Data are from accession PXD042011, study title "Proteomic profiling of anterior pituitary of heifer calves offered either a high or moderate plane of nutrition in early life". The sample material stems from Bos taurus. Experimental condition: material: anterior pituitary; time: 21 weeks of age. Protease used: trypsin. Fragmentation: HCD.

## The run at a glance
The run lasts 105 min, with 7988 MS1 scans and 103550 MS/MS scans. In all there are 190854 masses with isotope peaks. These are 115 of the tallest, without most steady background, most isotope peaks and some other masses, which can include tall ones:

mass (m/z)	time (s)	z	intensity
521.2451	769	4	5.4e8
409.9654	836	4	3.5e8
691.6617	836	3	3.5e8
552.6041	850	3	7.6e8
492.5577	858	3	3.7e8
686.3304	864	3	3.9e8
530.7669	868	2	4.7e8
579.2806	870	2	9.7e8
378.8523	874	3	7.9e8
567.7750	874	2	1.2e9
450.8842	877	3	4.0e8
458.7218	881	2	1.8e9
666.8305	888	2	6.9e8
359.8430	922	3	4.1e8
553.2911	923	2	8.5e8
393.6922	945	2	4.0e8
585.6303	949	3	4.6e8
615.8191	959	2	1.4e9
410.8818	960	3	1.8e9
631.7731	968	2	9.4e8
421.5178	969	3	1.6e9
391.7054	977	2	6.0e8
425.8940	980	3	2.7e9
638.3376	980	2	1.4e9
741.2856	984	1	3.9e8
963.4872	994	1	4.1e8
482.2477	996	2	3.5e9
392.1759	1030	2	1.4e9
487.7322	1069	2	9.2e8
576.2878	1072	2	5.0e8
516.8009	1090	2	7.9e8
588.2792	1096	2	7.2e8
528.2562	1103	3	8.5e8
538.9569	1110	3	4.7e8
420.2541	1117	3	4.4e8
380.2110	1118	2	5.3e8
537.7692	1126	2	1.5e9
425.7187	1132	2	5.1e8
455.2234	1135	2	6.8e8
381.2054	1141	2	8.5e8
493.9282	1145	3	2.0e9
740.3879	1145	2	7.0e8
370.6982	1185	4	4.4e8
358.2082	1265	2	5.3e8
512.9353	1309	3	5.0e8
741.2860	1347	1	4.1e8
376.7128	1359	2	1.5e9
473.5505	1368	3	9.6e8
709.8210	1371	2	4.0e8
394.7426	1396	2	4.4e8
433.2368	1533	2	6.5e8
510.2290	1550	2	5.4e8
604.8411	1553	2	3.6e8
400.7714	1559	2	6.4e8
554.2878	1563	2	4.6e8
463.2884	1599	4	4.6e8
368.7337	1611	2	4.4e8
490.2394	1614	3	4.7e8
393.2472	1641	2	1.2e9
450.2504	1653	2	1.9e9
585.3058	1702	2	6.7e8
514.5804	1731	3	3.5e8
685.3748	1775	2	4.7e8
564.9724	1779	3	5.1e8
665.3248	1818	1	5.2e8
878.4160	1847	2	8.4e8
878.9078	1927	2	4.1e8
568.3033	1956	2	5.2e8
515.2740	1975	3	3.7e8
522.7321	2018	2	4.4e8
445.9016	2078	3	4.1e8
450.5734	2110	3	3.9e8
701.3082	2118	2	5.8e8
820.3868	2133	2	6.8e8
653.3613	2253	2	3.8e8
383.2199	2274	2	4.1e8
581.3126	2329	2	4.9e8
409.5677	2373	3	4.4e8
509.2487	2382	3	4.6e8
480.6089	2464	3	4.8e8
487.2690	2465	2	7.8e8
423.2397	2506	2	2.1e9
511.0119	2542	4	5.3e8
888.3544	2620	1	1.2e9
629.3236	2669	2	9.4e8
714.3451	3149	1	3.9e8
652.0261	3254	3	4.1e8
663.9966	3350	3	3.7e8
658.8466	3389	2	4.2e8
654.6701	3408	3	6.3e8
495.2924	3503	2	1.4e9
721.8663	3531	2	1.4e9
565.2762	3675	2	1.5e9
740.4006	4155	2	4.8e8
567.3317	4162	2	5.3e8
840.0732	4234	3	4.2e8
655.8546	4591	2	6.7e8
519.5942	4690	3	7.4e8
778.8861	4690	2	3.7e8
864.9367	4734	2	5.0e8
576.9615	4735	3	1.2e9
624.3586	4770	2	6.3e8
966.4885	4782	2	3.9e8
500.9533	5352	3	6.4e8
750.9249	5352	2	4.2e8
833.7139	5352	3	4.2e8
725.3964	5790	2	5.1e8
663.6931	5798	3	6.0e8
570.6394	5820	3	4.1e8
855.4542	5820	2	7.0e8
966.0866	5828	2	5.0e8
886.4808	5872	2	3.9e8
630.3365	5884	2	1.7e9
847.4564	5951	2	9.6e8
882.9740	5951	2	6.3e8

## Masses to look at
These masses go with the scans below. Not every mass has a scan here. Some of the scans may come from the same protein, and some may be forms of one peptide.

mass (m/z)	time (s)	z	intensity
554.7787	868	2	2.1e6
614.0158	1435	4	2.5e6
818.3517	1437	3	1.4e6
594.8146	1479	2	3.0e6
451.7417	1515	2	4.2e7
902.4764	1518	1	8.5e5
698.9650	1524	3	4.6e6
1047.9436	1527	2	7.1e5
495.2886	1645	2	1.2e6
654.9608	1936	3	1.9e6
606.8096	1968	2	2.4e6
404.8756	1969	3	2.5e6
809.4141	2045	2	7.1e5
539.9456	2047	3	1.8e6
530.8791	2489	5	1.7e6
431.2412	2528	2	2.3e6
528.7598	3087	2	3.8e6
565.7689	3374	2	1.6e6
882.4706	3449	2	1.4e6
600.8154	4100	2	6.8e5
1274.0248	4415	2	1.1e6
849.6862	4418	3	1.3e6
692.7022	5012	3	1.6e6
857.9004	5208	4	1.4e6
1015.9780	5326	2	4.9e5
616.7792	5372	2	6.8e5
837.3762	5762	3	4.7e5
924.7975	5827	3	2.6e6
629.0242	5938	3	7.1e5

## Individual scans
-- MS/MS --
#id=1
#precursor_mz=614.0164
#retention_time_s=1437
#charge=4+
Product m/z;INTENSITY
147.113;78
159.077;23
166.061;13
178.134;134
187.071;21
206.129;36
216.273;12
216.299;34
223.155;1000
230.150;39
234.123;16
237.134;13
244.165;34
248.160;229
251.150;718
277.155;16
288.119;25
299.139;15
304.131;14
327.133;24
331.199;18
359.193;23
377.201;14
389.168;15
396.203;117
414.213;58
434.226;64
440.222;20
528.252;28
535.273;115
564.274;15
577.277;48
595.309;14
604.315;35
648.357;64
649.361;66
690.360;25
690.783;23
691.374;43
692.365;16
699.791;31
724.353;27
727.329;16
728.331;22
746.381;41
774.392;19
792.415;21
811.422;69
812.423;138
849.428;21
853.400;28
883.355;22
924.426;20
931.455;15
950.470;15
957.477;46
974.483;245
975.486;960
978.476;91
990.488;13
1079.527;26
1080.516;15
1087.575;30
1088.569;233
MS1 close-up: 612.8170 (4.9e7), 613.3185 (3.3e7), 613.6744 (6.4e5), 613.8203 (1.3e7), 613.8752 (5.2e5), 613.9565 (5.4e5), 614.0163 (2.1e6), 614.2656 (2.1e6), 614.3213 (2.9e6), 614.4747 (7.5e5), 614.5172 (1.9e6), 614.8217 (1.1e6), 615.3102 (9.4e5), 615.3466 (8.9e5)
Marked peaks: 147.113 is y1; 244.165 is y2; 331.199 is y3; 595.309 is y5; 724.353 is y6; 853.400 is y7; 924.426 is y8; 883.355 is b7; 699.791 is b12²⁺; 304.131 is b5-H2O²⁺; 690.783 is b12-H2O²⁺
ID: DSREHEEPTTSEMAEETYSPK
Assignment confidence: 0.90
Alternative assignments: none close
Source protein: Insulin-like growth factor-binding protein 5 (IGFBP5, Q05717)

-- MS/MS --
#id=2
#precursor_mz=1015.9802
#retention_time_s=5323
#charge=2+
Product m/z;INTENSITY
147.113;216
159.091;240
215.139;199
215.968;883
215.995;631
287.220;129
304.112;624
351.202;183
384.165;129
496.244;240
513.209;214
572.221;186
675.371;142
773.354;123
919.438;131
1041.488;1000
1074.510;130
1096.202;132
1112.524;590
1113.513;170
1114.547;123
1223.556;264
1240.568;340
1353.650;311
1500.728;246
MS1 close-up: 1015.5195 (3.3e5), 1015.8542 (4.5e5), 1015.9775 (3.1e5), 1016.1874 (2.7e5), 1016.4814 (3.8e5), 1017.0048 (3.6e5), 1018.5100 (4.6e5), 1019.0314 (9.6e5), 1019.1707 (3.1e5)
Marked peaks: 147.113 is y1; 496.244 is y4; 1041.488 is y9; 1112.524 is y10; 1240.568 is y11; 1353.650 is y12; 1500.728 is y13; 919.438 is b8; 1223.556 is y11-NH3; 384.165 is b4-H2O; 513.209 is b5-H2O; 773.354 is b7-H2O; 159.091 is Imm-W
ID: GGTWEFLQAPAFTEYGEK
Assignment confidence: 0.90
Alternative assignments: none close
Source protein: Sortilin-related receptor (SORL1, A0AAA9TD06)

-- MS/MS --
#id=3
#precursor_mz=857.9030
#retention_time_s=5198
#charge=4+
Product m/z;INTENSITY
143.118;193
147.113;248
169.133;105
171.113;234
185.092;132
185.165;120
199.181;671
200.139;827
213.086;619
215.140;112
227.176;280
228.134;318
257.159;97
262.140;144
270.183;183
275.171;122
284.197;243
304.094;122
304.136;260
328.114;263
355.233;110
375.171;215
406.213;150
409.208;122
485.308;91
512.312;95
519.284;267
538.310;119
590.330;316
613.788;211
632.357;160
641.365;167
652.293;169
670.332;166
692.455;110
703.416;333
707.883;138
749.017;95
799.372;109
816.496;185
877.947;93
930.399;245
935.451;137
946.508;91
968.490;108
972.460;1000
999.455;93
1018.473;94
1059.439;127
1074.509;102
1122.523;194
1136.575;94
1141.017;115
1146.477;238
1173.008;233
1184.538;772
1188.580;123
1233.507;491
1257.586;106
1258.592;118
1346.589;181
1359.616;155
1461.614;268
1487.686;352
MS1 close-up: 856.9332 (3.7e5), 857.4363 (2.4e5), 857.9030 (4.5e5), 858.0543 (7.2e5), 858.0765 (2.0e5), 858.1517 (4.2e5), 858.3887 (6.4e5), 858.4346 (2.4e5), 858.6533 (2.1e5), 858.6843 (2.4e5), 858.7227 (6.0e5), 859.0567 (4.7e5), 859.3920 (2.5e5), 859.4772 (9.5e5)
Marked peaks: 147.113 is y1; 275.171 is y2; 406.213 is y3; 590.330 is y5; 703.416 is y6; 816.496 is y7; 1122.523 is y20²⁺; 512.312 is b4; 641.365 is b5; 972.460 is b8; 1184.538 is b10; 257.159 is y2-H2O; 328.114 is int(DDP)
ID: IRLEETDDPDPDDYGGRESGC[Carbamidomethyl]SFLLALMQK picked at isotope +1
Assignment confidence: 0.90
Alternative assignments: none close
Source protein: Calpain-1 catalytic subunit (CAPN1, Q27970)

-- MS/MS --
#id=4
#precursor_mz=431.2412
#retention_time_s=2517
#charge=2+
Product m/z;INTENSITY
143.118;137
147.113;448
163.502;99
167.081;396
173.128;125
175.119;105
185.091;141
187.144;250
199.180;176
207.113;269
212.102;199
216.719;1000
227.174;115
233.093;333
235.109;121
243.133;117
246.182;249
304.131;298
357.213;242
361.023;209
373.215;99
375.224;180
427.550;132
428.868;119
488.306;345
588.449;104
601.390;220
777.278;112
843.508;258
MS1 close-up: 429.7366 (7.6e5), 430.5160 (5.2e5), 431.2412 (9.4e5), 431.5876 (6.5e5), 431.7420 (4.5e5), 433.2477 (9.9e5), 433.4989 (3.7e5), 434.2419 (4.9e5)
Marked peaks: 147.113 is y1; 246.182 is y2; 375.224 is y3; 488.306 is y4; 601.390 is y5; 357.213 is y3-H2O; 233.093 is a2
ID: EMLLEVK
Assignment confidence: 0.99
Alternative assignments: none close
Source protein: hexokinase (HK1, A0A3Q1M0F0)

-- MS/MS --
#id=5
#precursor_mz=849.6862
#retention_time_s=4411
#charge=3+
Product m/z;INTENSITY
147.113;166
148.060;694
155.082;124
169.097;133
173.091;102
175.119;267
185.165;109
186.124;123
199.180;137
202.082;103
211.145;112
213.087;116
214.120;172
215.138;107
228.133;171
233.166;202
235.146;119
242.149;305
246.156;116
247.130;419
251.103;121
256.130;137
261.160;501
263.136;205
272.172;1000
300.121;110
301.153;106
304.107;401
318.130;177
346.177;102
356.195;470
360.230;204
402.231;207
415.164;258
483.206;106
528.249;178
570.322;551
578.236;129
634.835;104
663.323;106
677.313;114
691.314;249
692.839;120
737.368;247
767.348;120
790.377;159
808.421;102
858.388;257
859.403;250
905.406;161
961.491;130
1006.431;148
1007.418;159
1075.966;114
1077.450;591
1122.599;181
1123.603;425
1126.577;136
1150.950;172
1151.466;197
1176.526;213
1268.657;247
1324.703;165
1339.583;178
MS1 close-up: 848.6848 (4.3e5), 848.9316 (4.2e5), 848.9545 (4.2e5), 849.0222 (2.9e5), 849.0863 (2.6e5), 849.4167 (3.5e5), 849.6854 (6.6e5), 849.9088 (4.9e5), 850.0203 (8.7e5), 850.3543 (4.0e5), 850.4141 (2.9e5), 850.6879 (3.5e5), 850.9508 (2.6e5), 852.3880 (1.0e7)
Marked peaks: 148.060 is y1; 247.130 is y2; 211.145 is b2; 528.249 is b5; 691.314 is b6; 790.377 is b7; 905.406 is b8; 1077.450 is b10; 1150.950 is b20²⁺
ID: LPGMEYVDGDFQC[Carbamidomethyl]HTFDSSNVE
Assignment confidence: 0.90
Alternative assignments: none close
Source protein: Insulin-like growth factor-binding protein 5 (IGFBP5, Q05717)

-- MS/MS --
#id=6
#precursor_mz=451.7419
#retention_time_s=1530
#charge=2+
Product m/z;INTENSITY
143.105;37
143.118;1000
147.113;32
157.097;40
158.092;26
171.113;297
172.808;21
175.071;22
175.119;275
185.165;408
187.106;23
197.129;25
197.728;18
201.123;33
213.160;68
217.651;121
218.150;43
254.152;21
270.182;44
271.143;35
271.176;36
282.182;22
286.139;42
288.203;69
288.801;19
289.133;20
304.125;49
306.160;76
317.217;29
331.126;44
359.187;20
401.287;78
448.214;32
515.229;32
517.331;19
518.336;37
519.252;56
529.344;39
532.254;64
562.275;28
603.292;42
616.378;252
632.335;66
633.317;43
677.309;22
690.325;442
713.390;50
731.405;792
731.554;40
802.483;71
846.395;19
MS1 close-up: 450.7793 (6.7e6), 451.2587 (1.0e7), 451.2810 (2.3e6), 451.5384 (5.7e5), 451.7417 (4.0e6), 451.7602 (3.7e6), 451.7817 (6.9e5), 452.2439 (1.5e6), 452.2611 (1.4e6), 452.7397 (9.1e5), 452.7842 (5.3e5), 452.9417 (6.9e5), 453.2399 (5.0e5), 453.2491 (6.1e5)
Marked peaks: 175.119 is y1; 306.160 is y2; 532.254 is y4; 603.292 is y5; 690.325 is y6; 213.160 is b2; 158.092 is y1-NH3; 289.133 is y2-NH3; 515.229 is y4-NH3; 282.182 is b3-H2O; 185.165 is a2
ID: VISAPEMR
Assignment confidence: 0.99
Alternative assignments: none close
Source protein: Insulin-like growth factor-binding protein 5 (IGFBP5, Q05717)
Likely co-fragmented peptide: AVDSQILR, charge 2, m/z 451.26; its peaks: 171.113 is b2; 286.139 is b3; 288.203 is y2; 401.287 is y3; 529.344 is y4; 616.378 is y5; 731.405 is y6

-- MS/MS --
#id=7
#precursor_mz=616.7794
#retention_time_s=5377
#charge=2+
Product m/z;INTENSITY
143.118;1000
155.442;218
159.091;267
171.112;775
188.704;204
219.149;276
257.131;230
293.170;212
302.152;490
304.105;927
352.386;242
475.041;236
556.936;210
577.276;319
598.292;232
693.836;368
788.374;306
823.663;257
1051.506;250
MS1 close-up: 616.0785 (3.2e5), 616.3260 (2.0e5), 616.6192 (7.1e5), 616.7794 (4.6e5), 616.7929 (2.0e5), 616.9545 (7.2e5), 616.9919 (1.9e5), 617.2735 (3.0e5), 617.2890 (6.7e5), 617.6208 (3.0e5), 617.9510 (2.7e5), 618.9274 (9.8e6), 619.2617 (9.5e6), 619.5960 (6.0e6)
Marked peaks: none
ID: no peptide assigned

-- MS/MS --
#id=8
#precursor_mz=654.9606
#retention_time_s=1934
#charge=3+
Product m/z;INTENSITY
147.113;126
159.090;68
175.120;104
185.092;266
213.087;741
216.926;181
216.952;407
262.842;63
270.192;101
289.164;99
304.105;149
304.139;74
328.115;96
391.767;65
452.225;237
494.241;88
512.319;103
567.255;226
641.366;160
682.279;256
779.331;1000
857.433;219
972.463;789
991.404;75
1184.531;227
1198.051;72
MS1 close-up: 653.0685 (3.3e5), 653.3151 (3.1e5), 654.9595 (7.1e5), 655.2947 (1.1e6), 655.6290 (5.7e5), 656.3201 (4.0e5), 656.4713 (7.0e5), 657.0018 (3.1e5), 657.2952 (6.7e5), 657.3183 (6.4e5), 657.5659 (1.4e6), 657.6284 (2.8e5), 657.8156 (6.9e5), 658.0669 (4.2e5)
Marked peaks: 175.120 is y1; 289.164 is y3; 452.225 is y4; 567.255 is y5; 682.279 is y6; 779.331 is y7; 991.404 is y9; 270.192 is b2; 512.319 is b4; 641.366 is b5; 857.433 is b7; 972.463 is b8; 1184.531 is b10; 185.092 is int(DP-CO); 213.087 is int(DP); 328.115 is int(DDP)
ID: IRLEETDDPDPDDYGGR
Assignment confidence: 0.99
Alternative assignments: none close
Source protein: Calpain-1 catalytic subunit (CAPN1, Q27970)

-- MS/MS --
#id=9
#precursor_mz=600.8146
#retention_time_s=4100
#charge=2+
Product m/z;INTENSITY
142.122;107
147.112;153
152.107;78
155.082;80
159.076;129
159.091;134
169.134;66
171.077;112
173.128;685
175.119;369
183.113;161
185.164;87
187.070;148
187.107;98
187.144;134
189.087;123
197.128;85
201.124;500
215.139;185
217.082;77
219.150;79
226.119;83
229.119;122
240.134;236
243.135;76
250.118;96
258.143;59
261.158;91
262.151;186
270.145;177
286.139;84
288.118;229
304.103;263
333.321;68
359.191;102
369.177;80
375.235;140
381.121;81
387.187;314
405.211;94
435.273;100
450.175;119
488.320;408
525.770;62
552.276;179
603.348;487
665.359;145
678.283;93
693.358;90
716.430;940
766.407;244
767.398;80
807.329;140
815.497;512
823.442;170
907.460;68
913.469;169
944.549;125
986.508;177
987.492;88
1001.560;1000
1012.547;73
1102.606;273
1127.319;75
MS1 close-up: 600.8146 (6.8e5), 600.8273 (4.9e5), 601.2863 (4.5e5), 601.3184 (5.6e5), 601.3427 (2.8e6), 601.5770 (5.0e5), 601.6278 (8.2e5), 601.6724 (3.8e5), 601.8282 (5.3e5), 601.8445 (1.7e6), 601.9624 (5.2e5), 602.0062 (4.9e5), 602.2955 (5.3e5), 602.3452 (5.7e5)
Marked peaks: 147.112 is y1; 261.158 is y2; 405.211 is y4; 552.276 is y5; 665.359 is y6; 766.407 is y7; 913.469 is y8; 1012.547 is y9; 189.087 is b2; 171.077 is b2-H2O; 270.145 is b3-H2O
ID: STVFTIFGSNK
Assignment confidence: 0.90
Alternative assignments: none close
Source protein: Sortilin-related receptor (SORL1, A0AAA9TD06)
Likely co-fragmented peptide: VTGEVLDILSR, charge 2, m/z 601.34; its peaks: 175.119 is y1; 201.124 is b2; 258.143 is b3; 262.151 is y2; 375.235 is y3; 387.187 is b4; 488.320 is y4; 603.348 is y5; 716.430 is y6; 815.497 is y7; 1001.560 is y9; 1102.606 is y10

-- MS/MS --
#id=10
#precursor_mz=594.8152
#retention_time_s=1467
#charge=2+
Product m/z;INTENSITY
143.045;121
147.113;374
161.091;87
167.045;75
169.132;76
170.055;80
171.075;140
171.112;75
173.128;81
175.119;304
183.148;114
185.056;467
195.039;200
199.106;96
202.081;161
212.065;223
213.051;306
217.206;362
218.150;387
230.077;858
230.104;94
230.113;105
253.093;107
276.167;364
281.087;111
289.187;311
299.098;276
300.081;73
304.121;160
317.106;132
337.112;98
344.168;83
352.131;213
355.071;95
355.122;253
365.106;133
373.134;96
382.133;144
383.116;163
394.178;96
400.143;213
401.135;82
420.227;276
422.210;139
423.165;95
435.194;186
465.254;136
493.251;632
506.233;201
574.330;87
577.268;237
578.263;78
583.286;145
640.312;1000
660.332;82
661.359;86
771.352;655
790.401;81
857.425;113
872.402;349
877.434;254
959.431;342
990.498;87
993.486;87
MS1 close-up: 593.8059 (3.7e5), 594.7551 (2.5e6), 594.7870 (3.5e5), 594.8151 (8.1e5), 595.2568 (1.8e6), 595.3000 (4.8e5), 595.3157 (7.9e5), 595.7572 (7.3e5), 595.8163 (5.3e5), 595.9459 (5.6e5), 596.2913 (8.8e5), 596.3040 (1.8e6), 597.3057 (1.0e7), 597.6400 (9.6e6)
Marked peaks: 175.119 is y1; 574.330 is y5; 661.359 is y6; 790.401 is y7; 877.434 is y8; 199.106 is b2; 171.112 is a2
ID: TPLSESGITQR
Assignment confidence: 0.90
Alternative assignments: none close
Source protein: tRNA N6-adenosine threonylcarbamoyltransferase (OSGEP, Q0VCI1)
Likely co-fragmented peptide: DNSTMGYMAAK, charge 2, m/z 594.75; its peaks: 147.113 is y1; 218.150 is y2; 230.077 is b2; 289.187 is y3; 317.106 is b3; 420.227 is y4; 583.286 is y5; 640.312 is y6; 771.352 is y7; 872.402 is y8; 959.431 is y9

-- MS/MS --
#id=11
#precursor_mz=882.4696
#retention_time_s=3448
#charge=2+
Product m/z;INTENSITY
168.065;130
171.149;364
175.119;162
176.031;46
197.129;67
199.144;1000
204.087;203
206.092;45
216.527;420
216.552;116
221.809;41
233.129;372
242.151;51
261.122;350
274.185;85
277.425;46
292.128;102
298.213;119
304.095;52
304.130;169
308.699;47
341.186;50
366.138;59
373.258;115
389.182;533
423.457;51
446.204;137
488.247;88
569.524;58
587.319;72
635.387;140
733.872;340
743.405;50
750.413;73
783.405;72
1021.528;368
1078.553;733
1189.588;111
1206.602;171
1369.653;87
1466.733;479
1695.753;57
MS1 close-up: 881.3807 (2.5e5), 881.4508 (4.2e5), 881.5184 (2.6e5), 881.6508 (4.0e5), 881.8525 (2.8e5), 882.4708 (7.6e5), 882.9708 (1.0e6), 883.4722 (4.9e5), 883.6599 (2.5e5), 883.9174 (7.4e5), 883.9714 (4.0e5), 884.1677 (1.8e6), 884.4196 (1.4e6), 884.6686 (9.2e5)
Marked peaks: 175.119 is y1; 274.185 is y2; 373.258 is y3; 635.387 is y5; 750.413 is y6; 1021.528 is y9; 1078.553 is y10; 1206.602 is y11; 1369.653 is y12; 1466.733 is y13; 733.872 is y13²⁺; 783.405 is y14²⁺; 199.144 is b2; 298.213 is b3; 743.405 is b7; 1189.588 is y11-NH3; 171.149 is a2; 197.129 is int(VP); 233.129 is int(PY-CO); 261.122 is int(PY); 292.128 is int(YQ); 389.182 is int(PYQ); 446.204 is int(PYQG); 488.247 is int(VPYQ)
ID: VVVPYQGPSSDYVVVR
Assignment confidence: 0.99
Alternative assignments: none close
Source protein: Sortilin-related receptor (SORL1, A0AAA9TD06)

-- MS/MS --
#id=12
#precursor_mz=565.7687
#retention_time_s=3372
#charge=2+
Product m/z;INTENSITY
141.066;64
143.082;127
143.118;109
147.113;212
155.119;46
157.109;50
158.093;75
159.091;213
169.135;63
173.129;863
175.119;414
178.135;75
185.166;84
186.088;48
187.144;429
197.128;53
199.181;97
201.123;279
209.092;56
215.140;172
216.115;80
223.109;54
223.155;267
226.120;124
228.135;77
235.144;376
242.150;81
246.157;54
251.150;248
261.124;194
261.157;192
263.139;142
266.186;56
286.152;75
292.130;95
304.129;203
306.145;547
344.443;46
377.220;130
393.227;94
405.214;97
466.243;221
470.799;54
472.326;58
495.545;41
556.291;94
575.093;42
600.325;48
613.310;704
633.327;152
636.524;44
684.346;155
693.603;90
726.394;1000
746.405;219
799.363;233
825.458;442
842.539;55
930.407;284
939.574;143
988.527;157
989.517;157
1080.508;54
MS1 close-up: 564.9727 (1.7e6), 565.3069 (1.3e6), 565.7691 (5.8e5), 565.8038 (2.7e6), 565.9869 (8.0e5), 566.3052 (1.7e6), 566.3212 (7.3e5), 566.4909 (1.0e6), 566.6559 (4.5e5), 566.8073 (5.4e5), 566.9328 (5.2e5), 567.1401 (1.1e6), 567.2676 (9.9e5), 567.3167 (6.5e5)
Marked peaks: 175.119 is y1; 246.157 is y2; 393.227 is y3; 556.291 is y4; 684.346 is y5; 799.363 is y6; 930.407 is y7; 201.123 is b2; 157.109 is y1-H2O; 158.093 is y1-NH3; 173.129 is a2
ID: SLMDQYFAR
Assignment confidence: 0.99
Alternative assignments: none close
Source protein: Eukaryotic translation initiation factor 4 gamma 2 (EIF4G2, Q95L46)
Likely co-fragmented peptide: AAYVLFYQR, charge 2, m/z 565.80; its peaks: 143.082 is b2; 306.145 is b3; 405.214 is b4; 466.243 is y3; 613.310 is y4; 726.394 is y5; 825.458 is y6; 988.527 is y7

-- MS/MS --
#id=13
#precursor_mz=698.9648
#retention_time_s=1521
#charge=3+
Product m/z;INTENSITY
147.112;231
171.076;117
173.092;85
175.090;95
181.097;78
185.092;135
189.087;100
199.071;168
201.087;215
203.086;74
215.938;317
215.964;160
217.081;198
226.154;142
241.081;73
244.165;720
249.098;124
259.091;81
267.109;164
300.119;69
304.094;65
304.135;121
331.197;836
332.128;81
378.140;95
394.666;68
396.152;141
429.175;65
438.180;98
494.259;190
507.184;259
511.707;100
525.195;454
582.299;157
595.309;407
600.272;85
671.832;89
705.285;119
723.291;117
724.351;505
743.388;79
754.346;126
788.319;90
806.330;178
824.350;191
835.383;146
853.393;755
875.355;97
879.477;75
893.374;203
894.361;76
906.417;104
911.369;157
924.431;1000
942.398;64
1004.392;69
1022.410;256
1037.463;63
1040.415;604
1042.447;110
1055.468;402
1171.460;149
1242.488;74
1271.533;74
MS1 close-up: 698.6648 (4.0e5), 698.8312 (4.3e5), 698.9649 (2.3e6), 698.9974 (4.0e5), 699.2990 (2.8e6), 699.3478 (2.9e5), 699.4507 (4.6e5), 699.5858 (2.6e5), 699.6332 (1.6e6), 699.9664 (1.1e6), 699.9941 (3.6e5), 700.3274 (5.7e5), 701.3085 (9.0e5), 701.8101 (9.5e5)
Compared with scan 1, this peptide measures about 358.16 Da lighter. Shared peaks include scan 1's y1, y2, y3, y5, y6, y7 and y8. Shifted by that mass: that scan's b7 to 525.195 (b4 here).
Marked peaks: 147.112 is y1; 244.165 is y2; 331.197 is y3; 494.259 is y4; 595.309 is y5; 724.351 is y6; 853.393 is y7; 924.431 is y8; 1055.468 is y9; 1271.533 is y11; 267.109 is b2; 396.152 is b3; 525.195 is b4; 723.291 is b6; 824.350 is b7; 911.369 is b8; 1040.415 is b9; 1171.460 is b10; 1242.488 is b11; 226.154 is y2-H2O; 835.383 is y7-H2O; 906.417 is y8-H2O; 1037.463 is y9-H2O; 249.098 is b2-H2O; 378.140 is b3-H2O; 507.184 is b4-H2O; 705.285 is b6-H2O; 806.330 is b7-H2O; 893.374 is b8-H2O; 1022.410 is b9-H2O; 511.707 is b9-H2O²⁺; 171.076 is int(TS-H2O); 173.092 is int(AE-CO); 175.090 is int(MA-CO); 185.092 is int(SP); 189.087 is int(TS); 199.071 is int(SE-H2O); 201.087 is int(AE); 203.086 is int(MA); 217.081 is int(SE); 241.081 is int(EE-H2O); 259.091 is int(EE); 332.128 is int(EMA)
ID: EHEEPTTSEMAEETYSPK
Assignment confidence: 0.99
Alternative assignments: none close
Source protein: Insulin-like growth factor-binding protein 5 (IGFBP5, Q05717)

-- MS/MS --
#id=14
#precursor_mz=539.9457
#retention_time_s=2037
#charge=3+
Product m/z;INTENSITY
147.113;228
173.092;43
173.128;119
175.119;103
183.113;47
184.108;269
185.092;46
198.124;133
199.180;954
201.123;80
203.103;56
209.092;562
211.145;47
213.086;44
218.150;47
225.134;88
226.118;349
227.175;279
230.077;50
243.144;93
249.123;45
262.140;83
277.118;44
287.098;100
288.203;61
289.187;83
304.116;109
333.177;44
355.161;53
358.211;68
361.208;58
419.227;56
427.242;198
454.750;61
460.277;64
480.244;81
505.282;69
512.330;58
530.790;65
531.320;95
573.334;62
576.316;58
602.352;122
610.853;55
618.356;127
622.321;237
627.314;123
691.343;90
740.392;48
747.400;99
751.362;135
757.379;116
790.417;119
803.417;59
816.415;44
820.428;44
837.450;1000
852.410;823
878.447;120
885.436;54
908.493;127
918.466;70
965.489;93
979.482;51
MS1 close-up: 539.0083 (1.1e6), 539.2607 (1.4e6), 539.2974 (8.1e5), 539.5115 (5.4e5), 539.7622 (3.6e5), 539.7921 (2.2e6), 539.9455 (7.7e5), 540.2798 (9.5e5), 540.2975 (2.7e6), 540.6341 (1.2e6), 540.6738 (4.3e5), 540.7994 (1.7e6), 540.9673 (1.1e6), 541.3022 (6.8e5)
Marked peaks: 147.113 is y1; 262.140 is y2; 361.208 is y3; 460.277 is y4; 531.320 is y5; 602.352 is y6; 790.417 is y8; 918.466 is y10; 427.242 is b4; 757.379 is b7; 885.436 is b9
ID: RAAQLC[Carbamidomethyl]GAGMAAVVDK
Assignment confidence: 0.90
Alternative assignments: none close
Source protein: hexokinase (HK1, A0A3Q1M0F0)
Likely co-fragmented peptide: NKPLFFADK, charge 2, m/z 540.30; its peaks: 243.144 is b2; 333.177 is y3; 480.244 is y4; 627.314 is y5; 837.450 is y7

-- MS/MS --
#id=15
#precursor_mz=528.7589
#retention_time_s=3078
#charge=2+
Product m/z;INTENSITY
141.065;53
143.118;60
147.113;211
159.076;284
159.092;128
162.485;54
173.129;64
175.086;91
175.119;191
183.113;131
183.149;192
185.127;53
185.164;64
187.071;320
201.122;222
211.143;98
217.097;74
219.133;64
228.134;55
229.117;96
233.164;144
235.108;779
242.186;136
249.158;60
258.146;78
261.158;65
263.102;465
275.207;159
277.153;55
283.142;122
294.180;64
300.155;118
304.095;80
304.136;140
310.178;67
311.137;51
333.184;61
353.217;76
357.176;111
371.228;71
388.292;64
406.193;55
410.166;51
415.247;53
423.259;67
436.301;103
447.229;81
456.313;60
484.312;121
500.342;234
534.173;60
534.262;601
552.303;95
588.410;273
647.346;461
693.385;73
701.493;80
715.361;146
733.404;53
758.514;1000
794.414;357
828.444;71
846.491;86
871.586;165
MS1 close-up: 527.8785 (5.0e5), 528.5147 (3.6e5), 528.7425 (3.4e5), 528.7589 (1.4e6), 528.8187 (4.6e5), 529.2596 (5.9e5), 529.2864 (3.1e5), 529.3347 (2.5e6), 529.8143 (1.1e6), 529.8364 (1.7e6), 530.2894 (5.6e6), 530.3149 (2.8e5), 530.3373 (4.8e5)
Marked peaks: 175.119 is y1; 333.184 is y3; 447.229 is y4; 534.262 is y5; 647.346 is y6; 794.414 is y7; 263.102 is b2; 410.166 is b3; 235.108 is a2
ID: DFFLSNASR
Assignment confidence: 0.99
Alternative assignments: none close
Source protein: Calpain-1 catalytic subunit (CAPN1, Q27970)
Likely co-fragmented peptide: DAIGISLLKK, charge 2, m/z 529.33; its peaks: 147.113 is y1; 187.071 is b2; 275.207 is y2; 300.155 is b3; 357.176 is b4; 388.292 is y3; 588.410 is y5; 701.493 is y6; 758.514 is y7

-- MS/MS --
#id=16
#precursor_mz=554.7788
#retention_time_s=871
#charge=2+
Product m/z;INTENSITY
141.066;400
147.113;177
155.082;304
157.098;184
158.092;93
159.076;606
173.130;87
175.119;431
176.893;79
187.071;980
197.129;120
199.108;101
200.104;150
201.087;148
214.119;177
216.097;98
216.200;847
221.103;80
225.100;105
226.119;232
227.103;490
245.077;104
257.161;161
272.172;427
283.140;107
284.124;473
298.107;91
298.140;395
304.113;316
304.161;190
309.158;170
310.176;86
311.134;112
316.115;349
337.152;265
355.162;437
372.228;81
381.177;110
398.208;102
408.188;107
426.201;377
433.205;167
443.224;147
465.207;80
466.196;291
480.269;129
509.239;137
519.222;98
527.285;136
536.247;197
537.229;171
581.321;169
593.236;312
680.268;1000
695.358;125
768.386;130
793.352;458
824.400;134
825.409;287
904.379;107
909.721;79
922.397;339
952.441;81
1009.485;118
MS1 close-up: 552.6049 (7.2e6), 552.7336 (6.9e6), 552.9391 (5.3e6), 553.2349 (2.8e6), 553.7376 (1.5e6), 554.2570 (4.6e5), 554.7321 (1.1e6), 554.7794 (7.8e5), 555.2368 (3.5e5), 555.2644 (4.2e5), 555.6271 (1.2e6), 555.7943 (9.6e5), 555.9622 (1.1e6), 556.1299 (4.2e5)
Marked peaks: 175.119 is y1; 272.172 is y2; 480.269 is y4; 581.321 is y5; 695.358 is y6; 824.400 is y7; 1009.485 is y10; 157.098 is b2; 214.119 is b3; 158.092 is y1-NH3
ID: VGGAENTAHPR
Assignment confidence: 0.90
Alternative assignments: none close
Source protein: Insulin-like growth factor-binding protein 5 (IGFBP5, Q05717)

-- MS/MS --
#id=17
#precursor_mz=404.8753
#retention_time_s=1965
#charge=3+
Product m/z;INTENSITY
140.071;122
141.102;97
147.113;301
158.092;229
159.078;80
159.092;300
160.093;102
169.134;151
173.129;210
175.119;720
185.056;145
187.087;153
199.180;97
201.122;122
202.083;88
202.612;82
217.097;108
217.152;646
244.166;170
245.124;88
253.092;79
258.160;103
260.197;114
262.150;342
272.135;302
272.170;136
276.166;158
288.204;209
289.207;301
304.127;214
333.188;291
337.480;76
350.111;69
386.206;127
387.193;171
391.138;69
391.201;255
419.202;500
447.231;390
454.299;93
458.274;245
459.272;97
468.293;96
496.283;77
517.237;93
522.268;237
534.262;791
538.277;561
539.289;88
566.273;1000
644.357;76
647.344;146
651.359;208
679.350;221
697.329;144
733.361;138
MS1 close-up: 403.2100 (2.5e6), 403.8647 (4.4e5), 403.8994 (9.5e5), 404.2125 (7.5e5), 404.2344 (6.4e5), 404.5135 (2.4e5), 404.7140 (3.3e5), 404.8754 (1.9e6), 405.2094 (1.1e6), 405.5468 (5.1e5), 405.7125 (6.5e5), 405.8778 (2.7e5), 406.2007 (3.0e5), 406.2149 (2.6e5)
Against scan 15, this peptide measures about 156.10 Da heavier. Recurring here: that scan's y1, y3, y4, y5 and y6. Shifted by that mass: that scan's b2 to 419.202 (b3 here), b3 to 566.273 (b4 here).
Marked peaks: 175.119 is y1; 262.150 is y2; 333.188 is y3; 447.231 is y4; 534.262 is y5; 647.344 is y6; 272.135 is b2; 419.202 is b3; 566.273 is b4; 679.350 is b5; 158.092 is y1-NH3; 245.124 is y2-NH3; 517.237 is y5-NH3; 538.277 is a4; 651.359 is a5; 173.129 is int(LS-CO); 201.122 is int(LS); 202.083 is int(SN); 386.206 is int(LSNA)
ID: RDFFLSNASR
Assignment confidence: 0.99
Alternative assignments: none close
Source protein: Calpain-1 catalytic subunit (CAPN1, Q27970)

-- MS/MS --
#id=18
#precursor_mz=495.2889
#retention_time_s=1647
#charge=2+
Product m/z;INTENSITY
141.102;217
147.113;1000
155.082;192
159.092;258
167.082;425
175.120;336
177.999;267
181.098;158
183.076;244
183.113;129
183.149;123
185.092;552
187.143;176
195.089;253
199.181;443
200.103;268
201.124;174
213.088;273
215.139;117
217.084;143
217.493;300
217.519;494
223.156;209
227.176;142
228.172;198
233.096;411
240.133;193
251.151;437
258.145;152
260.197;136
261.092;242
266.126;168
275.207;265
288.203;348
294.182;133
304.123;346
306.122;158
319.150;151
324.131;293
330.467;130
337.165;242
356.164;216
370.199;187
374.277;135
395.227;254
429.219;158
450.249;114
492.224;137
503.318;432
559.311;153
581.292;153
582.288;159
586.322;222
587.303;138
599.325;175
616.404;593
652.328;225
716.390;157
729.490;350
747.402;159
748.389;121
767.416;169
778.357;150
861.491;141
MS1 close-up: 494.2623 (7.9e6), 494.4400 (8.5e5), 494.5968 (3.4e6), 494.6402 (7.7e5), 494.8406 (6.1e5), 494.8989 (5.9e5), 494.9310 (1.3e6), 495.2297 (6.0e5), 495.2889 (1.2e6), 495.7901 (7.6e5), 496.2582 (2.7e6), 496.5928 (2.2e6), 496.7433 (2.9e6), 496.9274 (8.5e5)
Compared with scan 4, this peptide measures about 128.10 Da heavier. Shared peaks include scan 4's y1. Moved by the same mass: scan 4's y2 to 374.277 (y3 here), y3 to 503.318 (y4 here), y4 to 616.404 (y5 here), y5 to 729.490 (y6 here).
Marked peaks: 147.113 is y1; 275.207 is y2; 374.277 is y3; 503.318 is y4; 616.404 is y5; 729.490 is y6; 261.092 is b2; 356.164 is b3-H2O; 233.096 is a2
ID: EMLLEVKK
Assignment confidence: 0.99
Alternative assignments: none close
Source protein: hexokinase (HK1, A0A3Q1M0F0)
Likely co-fragmented peptide: AQHLHQLAADTFK, charge 3, m/z 493.93; its peaks: 200.103 is b2; 294.182 is y2; 337.165 is b3; 395.227 is y3; 450.249 is b4; 581.292 is y5; 587.303 is b5; 652.328 is y6

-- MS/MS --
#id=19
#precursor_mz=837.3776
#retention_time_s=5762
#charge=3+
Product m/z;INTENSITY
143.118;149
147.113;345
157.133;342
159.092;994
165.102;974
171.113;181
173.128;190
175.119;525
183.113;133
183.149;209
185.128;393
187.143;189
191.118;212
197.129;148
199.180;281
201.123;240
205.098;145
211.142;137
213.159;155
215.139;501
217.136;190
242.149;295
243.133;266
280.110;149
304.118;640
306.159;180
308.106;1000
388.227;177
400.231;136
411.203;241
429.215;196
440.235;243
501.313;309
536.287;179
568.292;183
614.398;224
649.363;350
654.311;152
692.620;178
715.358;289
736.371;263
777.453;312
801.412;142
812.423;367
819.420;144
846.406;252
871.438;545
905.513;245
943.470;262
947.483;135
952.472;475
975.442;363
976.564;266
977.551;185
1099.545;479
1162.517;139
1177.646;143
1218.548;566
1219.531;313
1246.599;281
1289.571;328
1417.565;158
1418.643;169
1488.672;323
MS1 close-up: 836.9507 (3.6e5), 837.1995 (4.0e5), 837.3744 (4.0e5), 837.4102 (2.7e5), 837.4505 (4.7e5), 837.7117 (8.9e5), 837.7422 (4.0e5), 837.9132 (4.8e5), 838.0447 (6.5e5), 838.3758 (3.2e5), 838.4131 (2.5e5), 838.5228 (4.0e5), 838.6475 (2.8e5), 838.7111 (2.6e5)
Marked peaks: 175.119 is y1; 440.235 is y4; 568.292 is y5; 715.358 is y6; 846.406 is y7; 975.442 is y8; 1218.548 is y10; 1289.571 is y11; 1488.672 is y13; 308.106 is b2; 280.110 is a2; 159.092 is Imm-W
ID: FC[Carbamidomethyl]IDNGAMIAQAGWEMFQAGHR
Assignment confidence: 0.90
Alternative assignments: none close
Source protein: tRNA N6-adenosine threonylcarbamoyltransferase (OSGEP, Q0VCI1)
Likely co-fragmented peptide: EIWFFGLQYQDTK, charge 2, m/z 837.91; its peaks: 147.113 is y1; 243.133 is b2; 429.215 is b3; 654.311 is y5; 952.472 is y8; 1099.545 is y9; 1246.599 is y10

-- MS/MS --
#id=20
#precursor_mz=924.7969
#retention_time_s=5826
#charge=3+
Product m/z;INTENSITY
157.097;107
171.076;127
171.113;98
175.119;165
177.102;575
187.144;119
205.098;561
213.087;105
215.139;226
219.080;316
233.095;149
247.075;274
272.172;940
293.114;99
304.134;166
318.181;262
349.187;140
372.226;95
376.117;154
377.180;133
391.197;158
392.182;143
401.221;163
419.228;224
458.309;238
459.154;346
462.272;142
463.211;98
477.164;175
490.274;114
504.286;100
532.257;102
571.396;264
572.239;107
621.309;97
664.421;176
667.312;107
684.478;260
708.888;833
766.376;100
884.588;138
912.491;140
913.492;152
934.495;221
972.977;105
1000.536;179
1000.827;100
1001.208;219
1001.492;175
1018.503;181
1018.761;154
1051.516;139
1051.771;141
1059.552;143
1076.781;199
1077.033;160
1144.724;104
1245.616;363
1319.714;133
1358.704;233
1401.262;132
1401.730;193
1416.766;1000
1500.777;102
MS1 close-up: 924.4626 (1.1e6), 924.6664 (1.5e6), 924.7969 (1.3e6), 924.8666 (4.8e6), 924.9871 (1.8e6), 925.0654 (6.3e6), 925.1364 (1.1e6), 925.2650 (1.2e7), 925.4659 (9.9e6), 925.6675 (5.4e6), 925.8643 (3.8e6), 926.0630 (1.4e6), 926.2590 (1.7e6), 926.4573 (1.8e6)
Marked peaks: 664.421 is y6; 1319.714 is y12; 1416.766 is y13; 708.888 is y13²⁺; 247.075 is b2; 376.117 is b3; 477.164 is b4; 459.154 is b4-H2O; 572.239 is b5-H2O; 219.080 is a2; 318.181 is int(IGF); 392.182 is int(VYE); 419.228 is int(TIGF)
ID: DMETIGFAVYEVPPELMGQPAVHLK picked at isotope +1
Assignment confidence: 0.90
Alternative assignments: none close
Source protein: Calpain-1 catalytic subunit (CAPN1, Q27970)

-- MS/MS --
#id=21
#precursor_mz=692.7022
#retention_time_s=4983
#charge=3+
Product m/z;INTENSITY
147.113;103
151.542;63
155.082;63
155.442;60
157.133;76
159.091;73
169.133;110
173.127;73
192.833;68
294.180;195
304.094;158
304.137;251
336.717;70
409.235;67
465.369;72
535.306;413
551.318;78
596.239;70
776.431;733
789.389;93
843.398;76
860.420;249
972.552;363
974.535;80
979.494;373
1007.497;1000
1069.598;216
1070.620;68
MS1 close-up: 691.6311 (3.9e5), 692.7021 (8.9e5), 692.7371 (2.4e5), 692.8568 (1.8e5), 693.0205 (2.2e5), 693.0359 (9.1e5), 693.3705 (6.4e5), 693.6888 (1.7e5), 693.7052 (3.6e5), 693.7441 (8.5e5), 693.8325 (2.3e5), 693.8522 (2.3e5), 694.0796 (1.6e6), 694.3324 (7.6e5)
Marked peaks: 147.113 is y1; 294.180 is y2; 551.318 is y5; 776.431 is y7; 972.552 is y9; 1069.598 is y10; 535.306 is y10²⁺; 789.389 is b7; 860.420 is b8; 1007.497 is b9; 843.398 is b8-NH3; 979.494 is a9
ID: GALFRDEAFPPVPQSLGFK
Assignment confidence: 0.99
Alternative assignments: none close
Source protein: Calpain-1 catalytic subunit (CAPN1, Q27970)

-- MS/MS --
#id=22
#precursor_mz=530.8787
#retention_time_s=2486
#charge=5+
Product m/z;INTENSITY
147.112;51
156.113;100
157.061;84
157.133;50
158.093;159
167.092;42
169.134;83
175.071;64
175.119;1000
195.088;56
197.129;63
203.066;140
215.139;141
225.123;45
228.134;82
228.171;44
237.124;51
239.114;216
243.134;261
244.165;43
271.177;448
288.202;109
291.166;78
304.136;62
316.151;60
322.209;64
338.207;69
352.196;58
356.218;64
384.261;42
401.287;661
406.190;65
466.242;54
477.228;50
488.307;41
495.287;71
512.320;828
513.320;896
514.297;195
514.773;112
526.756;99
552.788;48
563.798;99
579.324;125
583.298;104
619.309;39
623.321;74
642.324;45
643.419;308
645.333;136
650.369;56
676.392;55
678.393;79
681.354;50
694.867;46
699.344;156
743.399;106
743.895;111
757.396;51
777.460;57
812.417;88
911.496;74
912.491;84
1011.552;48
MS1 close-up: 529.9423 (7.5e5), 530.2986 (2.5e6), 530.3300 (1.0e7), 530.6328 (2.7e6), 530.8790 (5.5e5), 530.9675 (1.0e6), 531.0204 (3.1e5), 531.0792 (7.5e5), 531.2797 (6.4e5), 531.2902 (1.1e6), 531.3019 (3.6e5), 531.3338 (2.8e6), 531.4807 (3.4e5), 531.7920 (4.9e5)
Marked peaks: 175.119 is y1; 623.321 is y5; 563.798 is y9²⁺; 645.333 is y10²⁺; 694.867 is y11²⁺; 743.399 is y12²⁺; 526.756 is b10²⁺; 583.298 is b11²⁺; 681.354 is b13²⁺; 812.417 is b15²⁺; 158.093 is y1-NH3; 743.895 is y12²⁺ iso1
ID: VADVHHANHALPVYVFTRPTYSR
Assignment confidence: 0.90
Alternative assignments: none close
Source protein: Hyaluronidase-2 (HYAL2, Q8SQG8)

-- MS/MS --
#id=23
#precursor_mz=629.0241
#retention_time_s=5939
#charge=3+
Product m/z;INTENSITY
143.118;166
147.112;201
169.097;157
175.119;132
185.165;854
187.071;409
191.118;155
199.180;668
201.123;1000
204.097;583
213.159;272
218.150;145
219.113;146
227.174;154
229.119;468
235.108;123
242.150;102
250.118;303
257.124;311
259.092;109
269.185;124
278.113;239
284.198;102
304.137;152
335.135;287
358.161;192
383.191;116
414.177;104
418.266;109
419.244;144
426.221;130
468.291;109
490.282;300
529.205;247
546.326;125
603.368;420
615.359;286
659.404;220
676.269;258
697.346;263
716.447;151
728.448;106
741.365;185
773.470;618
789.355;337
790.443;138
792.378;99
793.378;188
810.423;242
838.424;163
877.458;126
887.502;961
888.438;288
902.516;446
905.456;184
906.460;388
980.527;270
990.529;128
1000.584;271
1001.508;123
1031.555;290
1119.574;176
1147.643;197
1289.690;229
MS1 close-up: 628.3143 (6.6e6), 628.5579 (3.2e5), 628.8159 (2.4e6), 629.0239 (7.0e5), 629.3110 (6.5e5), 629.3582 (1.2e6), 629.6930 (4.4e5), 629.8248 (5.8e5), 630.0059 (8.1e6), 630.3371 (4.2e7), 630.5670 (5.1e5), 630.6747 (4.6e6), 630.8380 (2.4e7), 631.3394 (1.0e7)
Marked peaks: 147.112 is y1; 468.291 is y4; 615.359 is y5; 728.448 is y6; 990.529 is y8; 1119.574 is y9; 1289.690 is y11; 227.174 is b2; 284.198 is b3; 199.180 is a2
ID: LLGAQIGLEDFIFAHIK
Assignment confidence: 0.90
Alternative assignments: none close
Source protein: PDZ domain-containing protein GIPC2 (GIPC2, Q1JQD4)
Likely co-fragmented peptide: NYGLLSC[Carbamidomethyl]FRK, charge 2, m/z 629.32; its peaks: 278.113 is b2; 335.135 is b3; 697.346 is y5; 810.423 is y6; 980.527 is y8

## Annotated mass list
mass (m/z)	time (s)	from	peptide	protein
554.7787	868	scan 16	VGGAENTAHPR	IGFBP5
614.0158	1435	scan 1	DSREHEEPTTSEMAEETYSPK	IGFBP5
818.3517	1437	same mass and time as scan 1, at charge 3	DSREHEEPTTSEMAEETYSPK	IGFBP5
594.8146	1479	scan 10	TPLSESGITQR	OSGEP
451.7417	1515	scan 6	VISAPEMR	IGFBP5
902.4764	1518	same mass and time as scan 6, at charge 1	VISAPEMR	IGFBP5
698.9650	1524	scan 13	EHEEPTTSEMAEETYSPK	IGFBP5
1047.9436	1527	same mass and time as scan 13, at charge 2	EHEEPTTSEMAEETYSPK	IGFBP5
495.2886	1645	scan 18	EMLLEVKK	HK1
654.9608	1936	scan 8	IRLEETDDPDPDDYGGR	CAPN1
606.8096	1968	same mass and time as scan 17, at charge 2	RDFFLSNASR	CAPN1
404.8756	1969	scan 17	RDFFLSNASR	CAPN1
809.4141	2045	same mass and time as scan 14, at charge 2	RAAQLC[Carbamidomethyl]GAGMAAVVDK	HK1
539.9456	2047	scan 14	RAAQLC[Carbamidomethyl]GAGMAAVVDK	HK1
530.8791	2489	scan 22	VADVHHANHALPVYVFTRPTYSR	HYAL2
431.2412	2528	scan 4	EMLLEVK	HK1
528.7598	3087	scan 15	DFFLSNASR	CAPN1
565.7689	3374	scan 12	SLMDQYFAR	EIF4G2
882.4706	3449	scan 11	VVVPYQGPSSDYVVVR	SORL1
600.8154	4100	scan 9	STVFTIFGSNK	SORL1
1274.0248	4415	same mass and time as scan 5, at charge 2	LPGMEYVDGDFQC[Carbamidomethyl]HTFDSSNVE	IGFBP5
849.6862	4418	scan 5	LPGMEYVDGDFQC[Carbamidomethyl]HTFDSSNVE	IGFBP5
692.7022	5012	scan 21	GALFRDEAFPPVPQSLGFK	CAPN1
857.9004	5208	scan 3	IRLEETDDPDPDDYGGRESGC[Carbamidomethyl]SFLLALMQK picked at isotope +1	CAPN1
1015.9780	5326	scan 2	GGTWEFLQAPAFTEYGEK	SORL1
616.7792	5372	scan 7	not assigned	-
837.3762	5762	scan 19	FC[Carbamidomethyl]IDNGAMIAQAGWEMFQAGHR	OSGEP
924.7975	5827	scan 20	DMETIGFAVYEVPPELMGQPAVHLK picked at isotope +1	CAPN1
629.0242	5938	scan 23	LLGAQIGLEDFIFAHIK	GIPC2

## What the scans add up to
- Scans 1, 5, 6, 13 and 16: 5 peptides of Insulin-like growth factor-binding protein 5 (IGFBP5, Q05717). These scans cover residues 114-134, 165-183 and 250-271 of its 271 residues.
- Scans 2, 9 and 11: 3 peptides of Sortilin-related receptor (SORL1, A0AAA9TD06). These scans cover residues 473-490, 620-630 and 1937-1952 of its 2240 residues.
- Scans 3, 8, 15, 17, 20 and 21: 6 peptides of Calpain-1 catalytic subunit (CAPN1, Q27970). These scans cover residues 53-71, 399-428 and 439-473 of its 716 residues.
- Scans 4, 14 and 18: 3 peptides of hexokinase (HK1, A0A3Q1M0F0). These scans cover residues 560-567 and 907-922 of its 995 residues.
- Scans 10 and 19: 2 peptides of tRNA N6-adenosine threonylcarbamoyltransferase (OSGEP, Q0VCI1). These scans cover residues 291-323 of its 335 residues.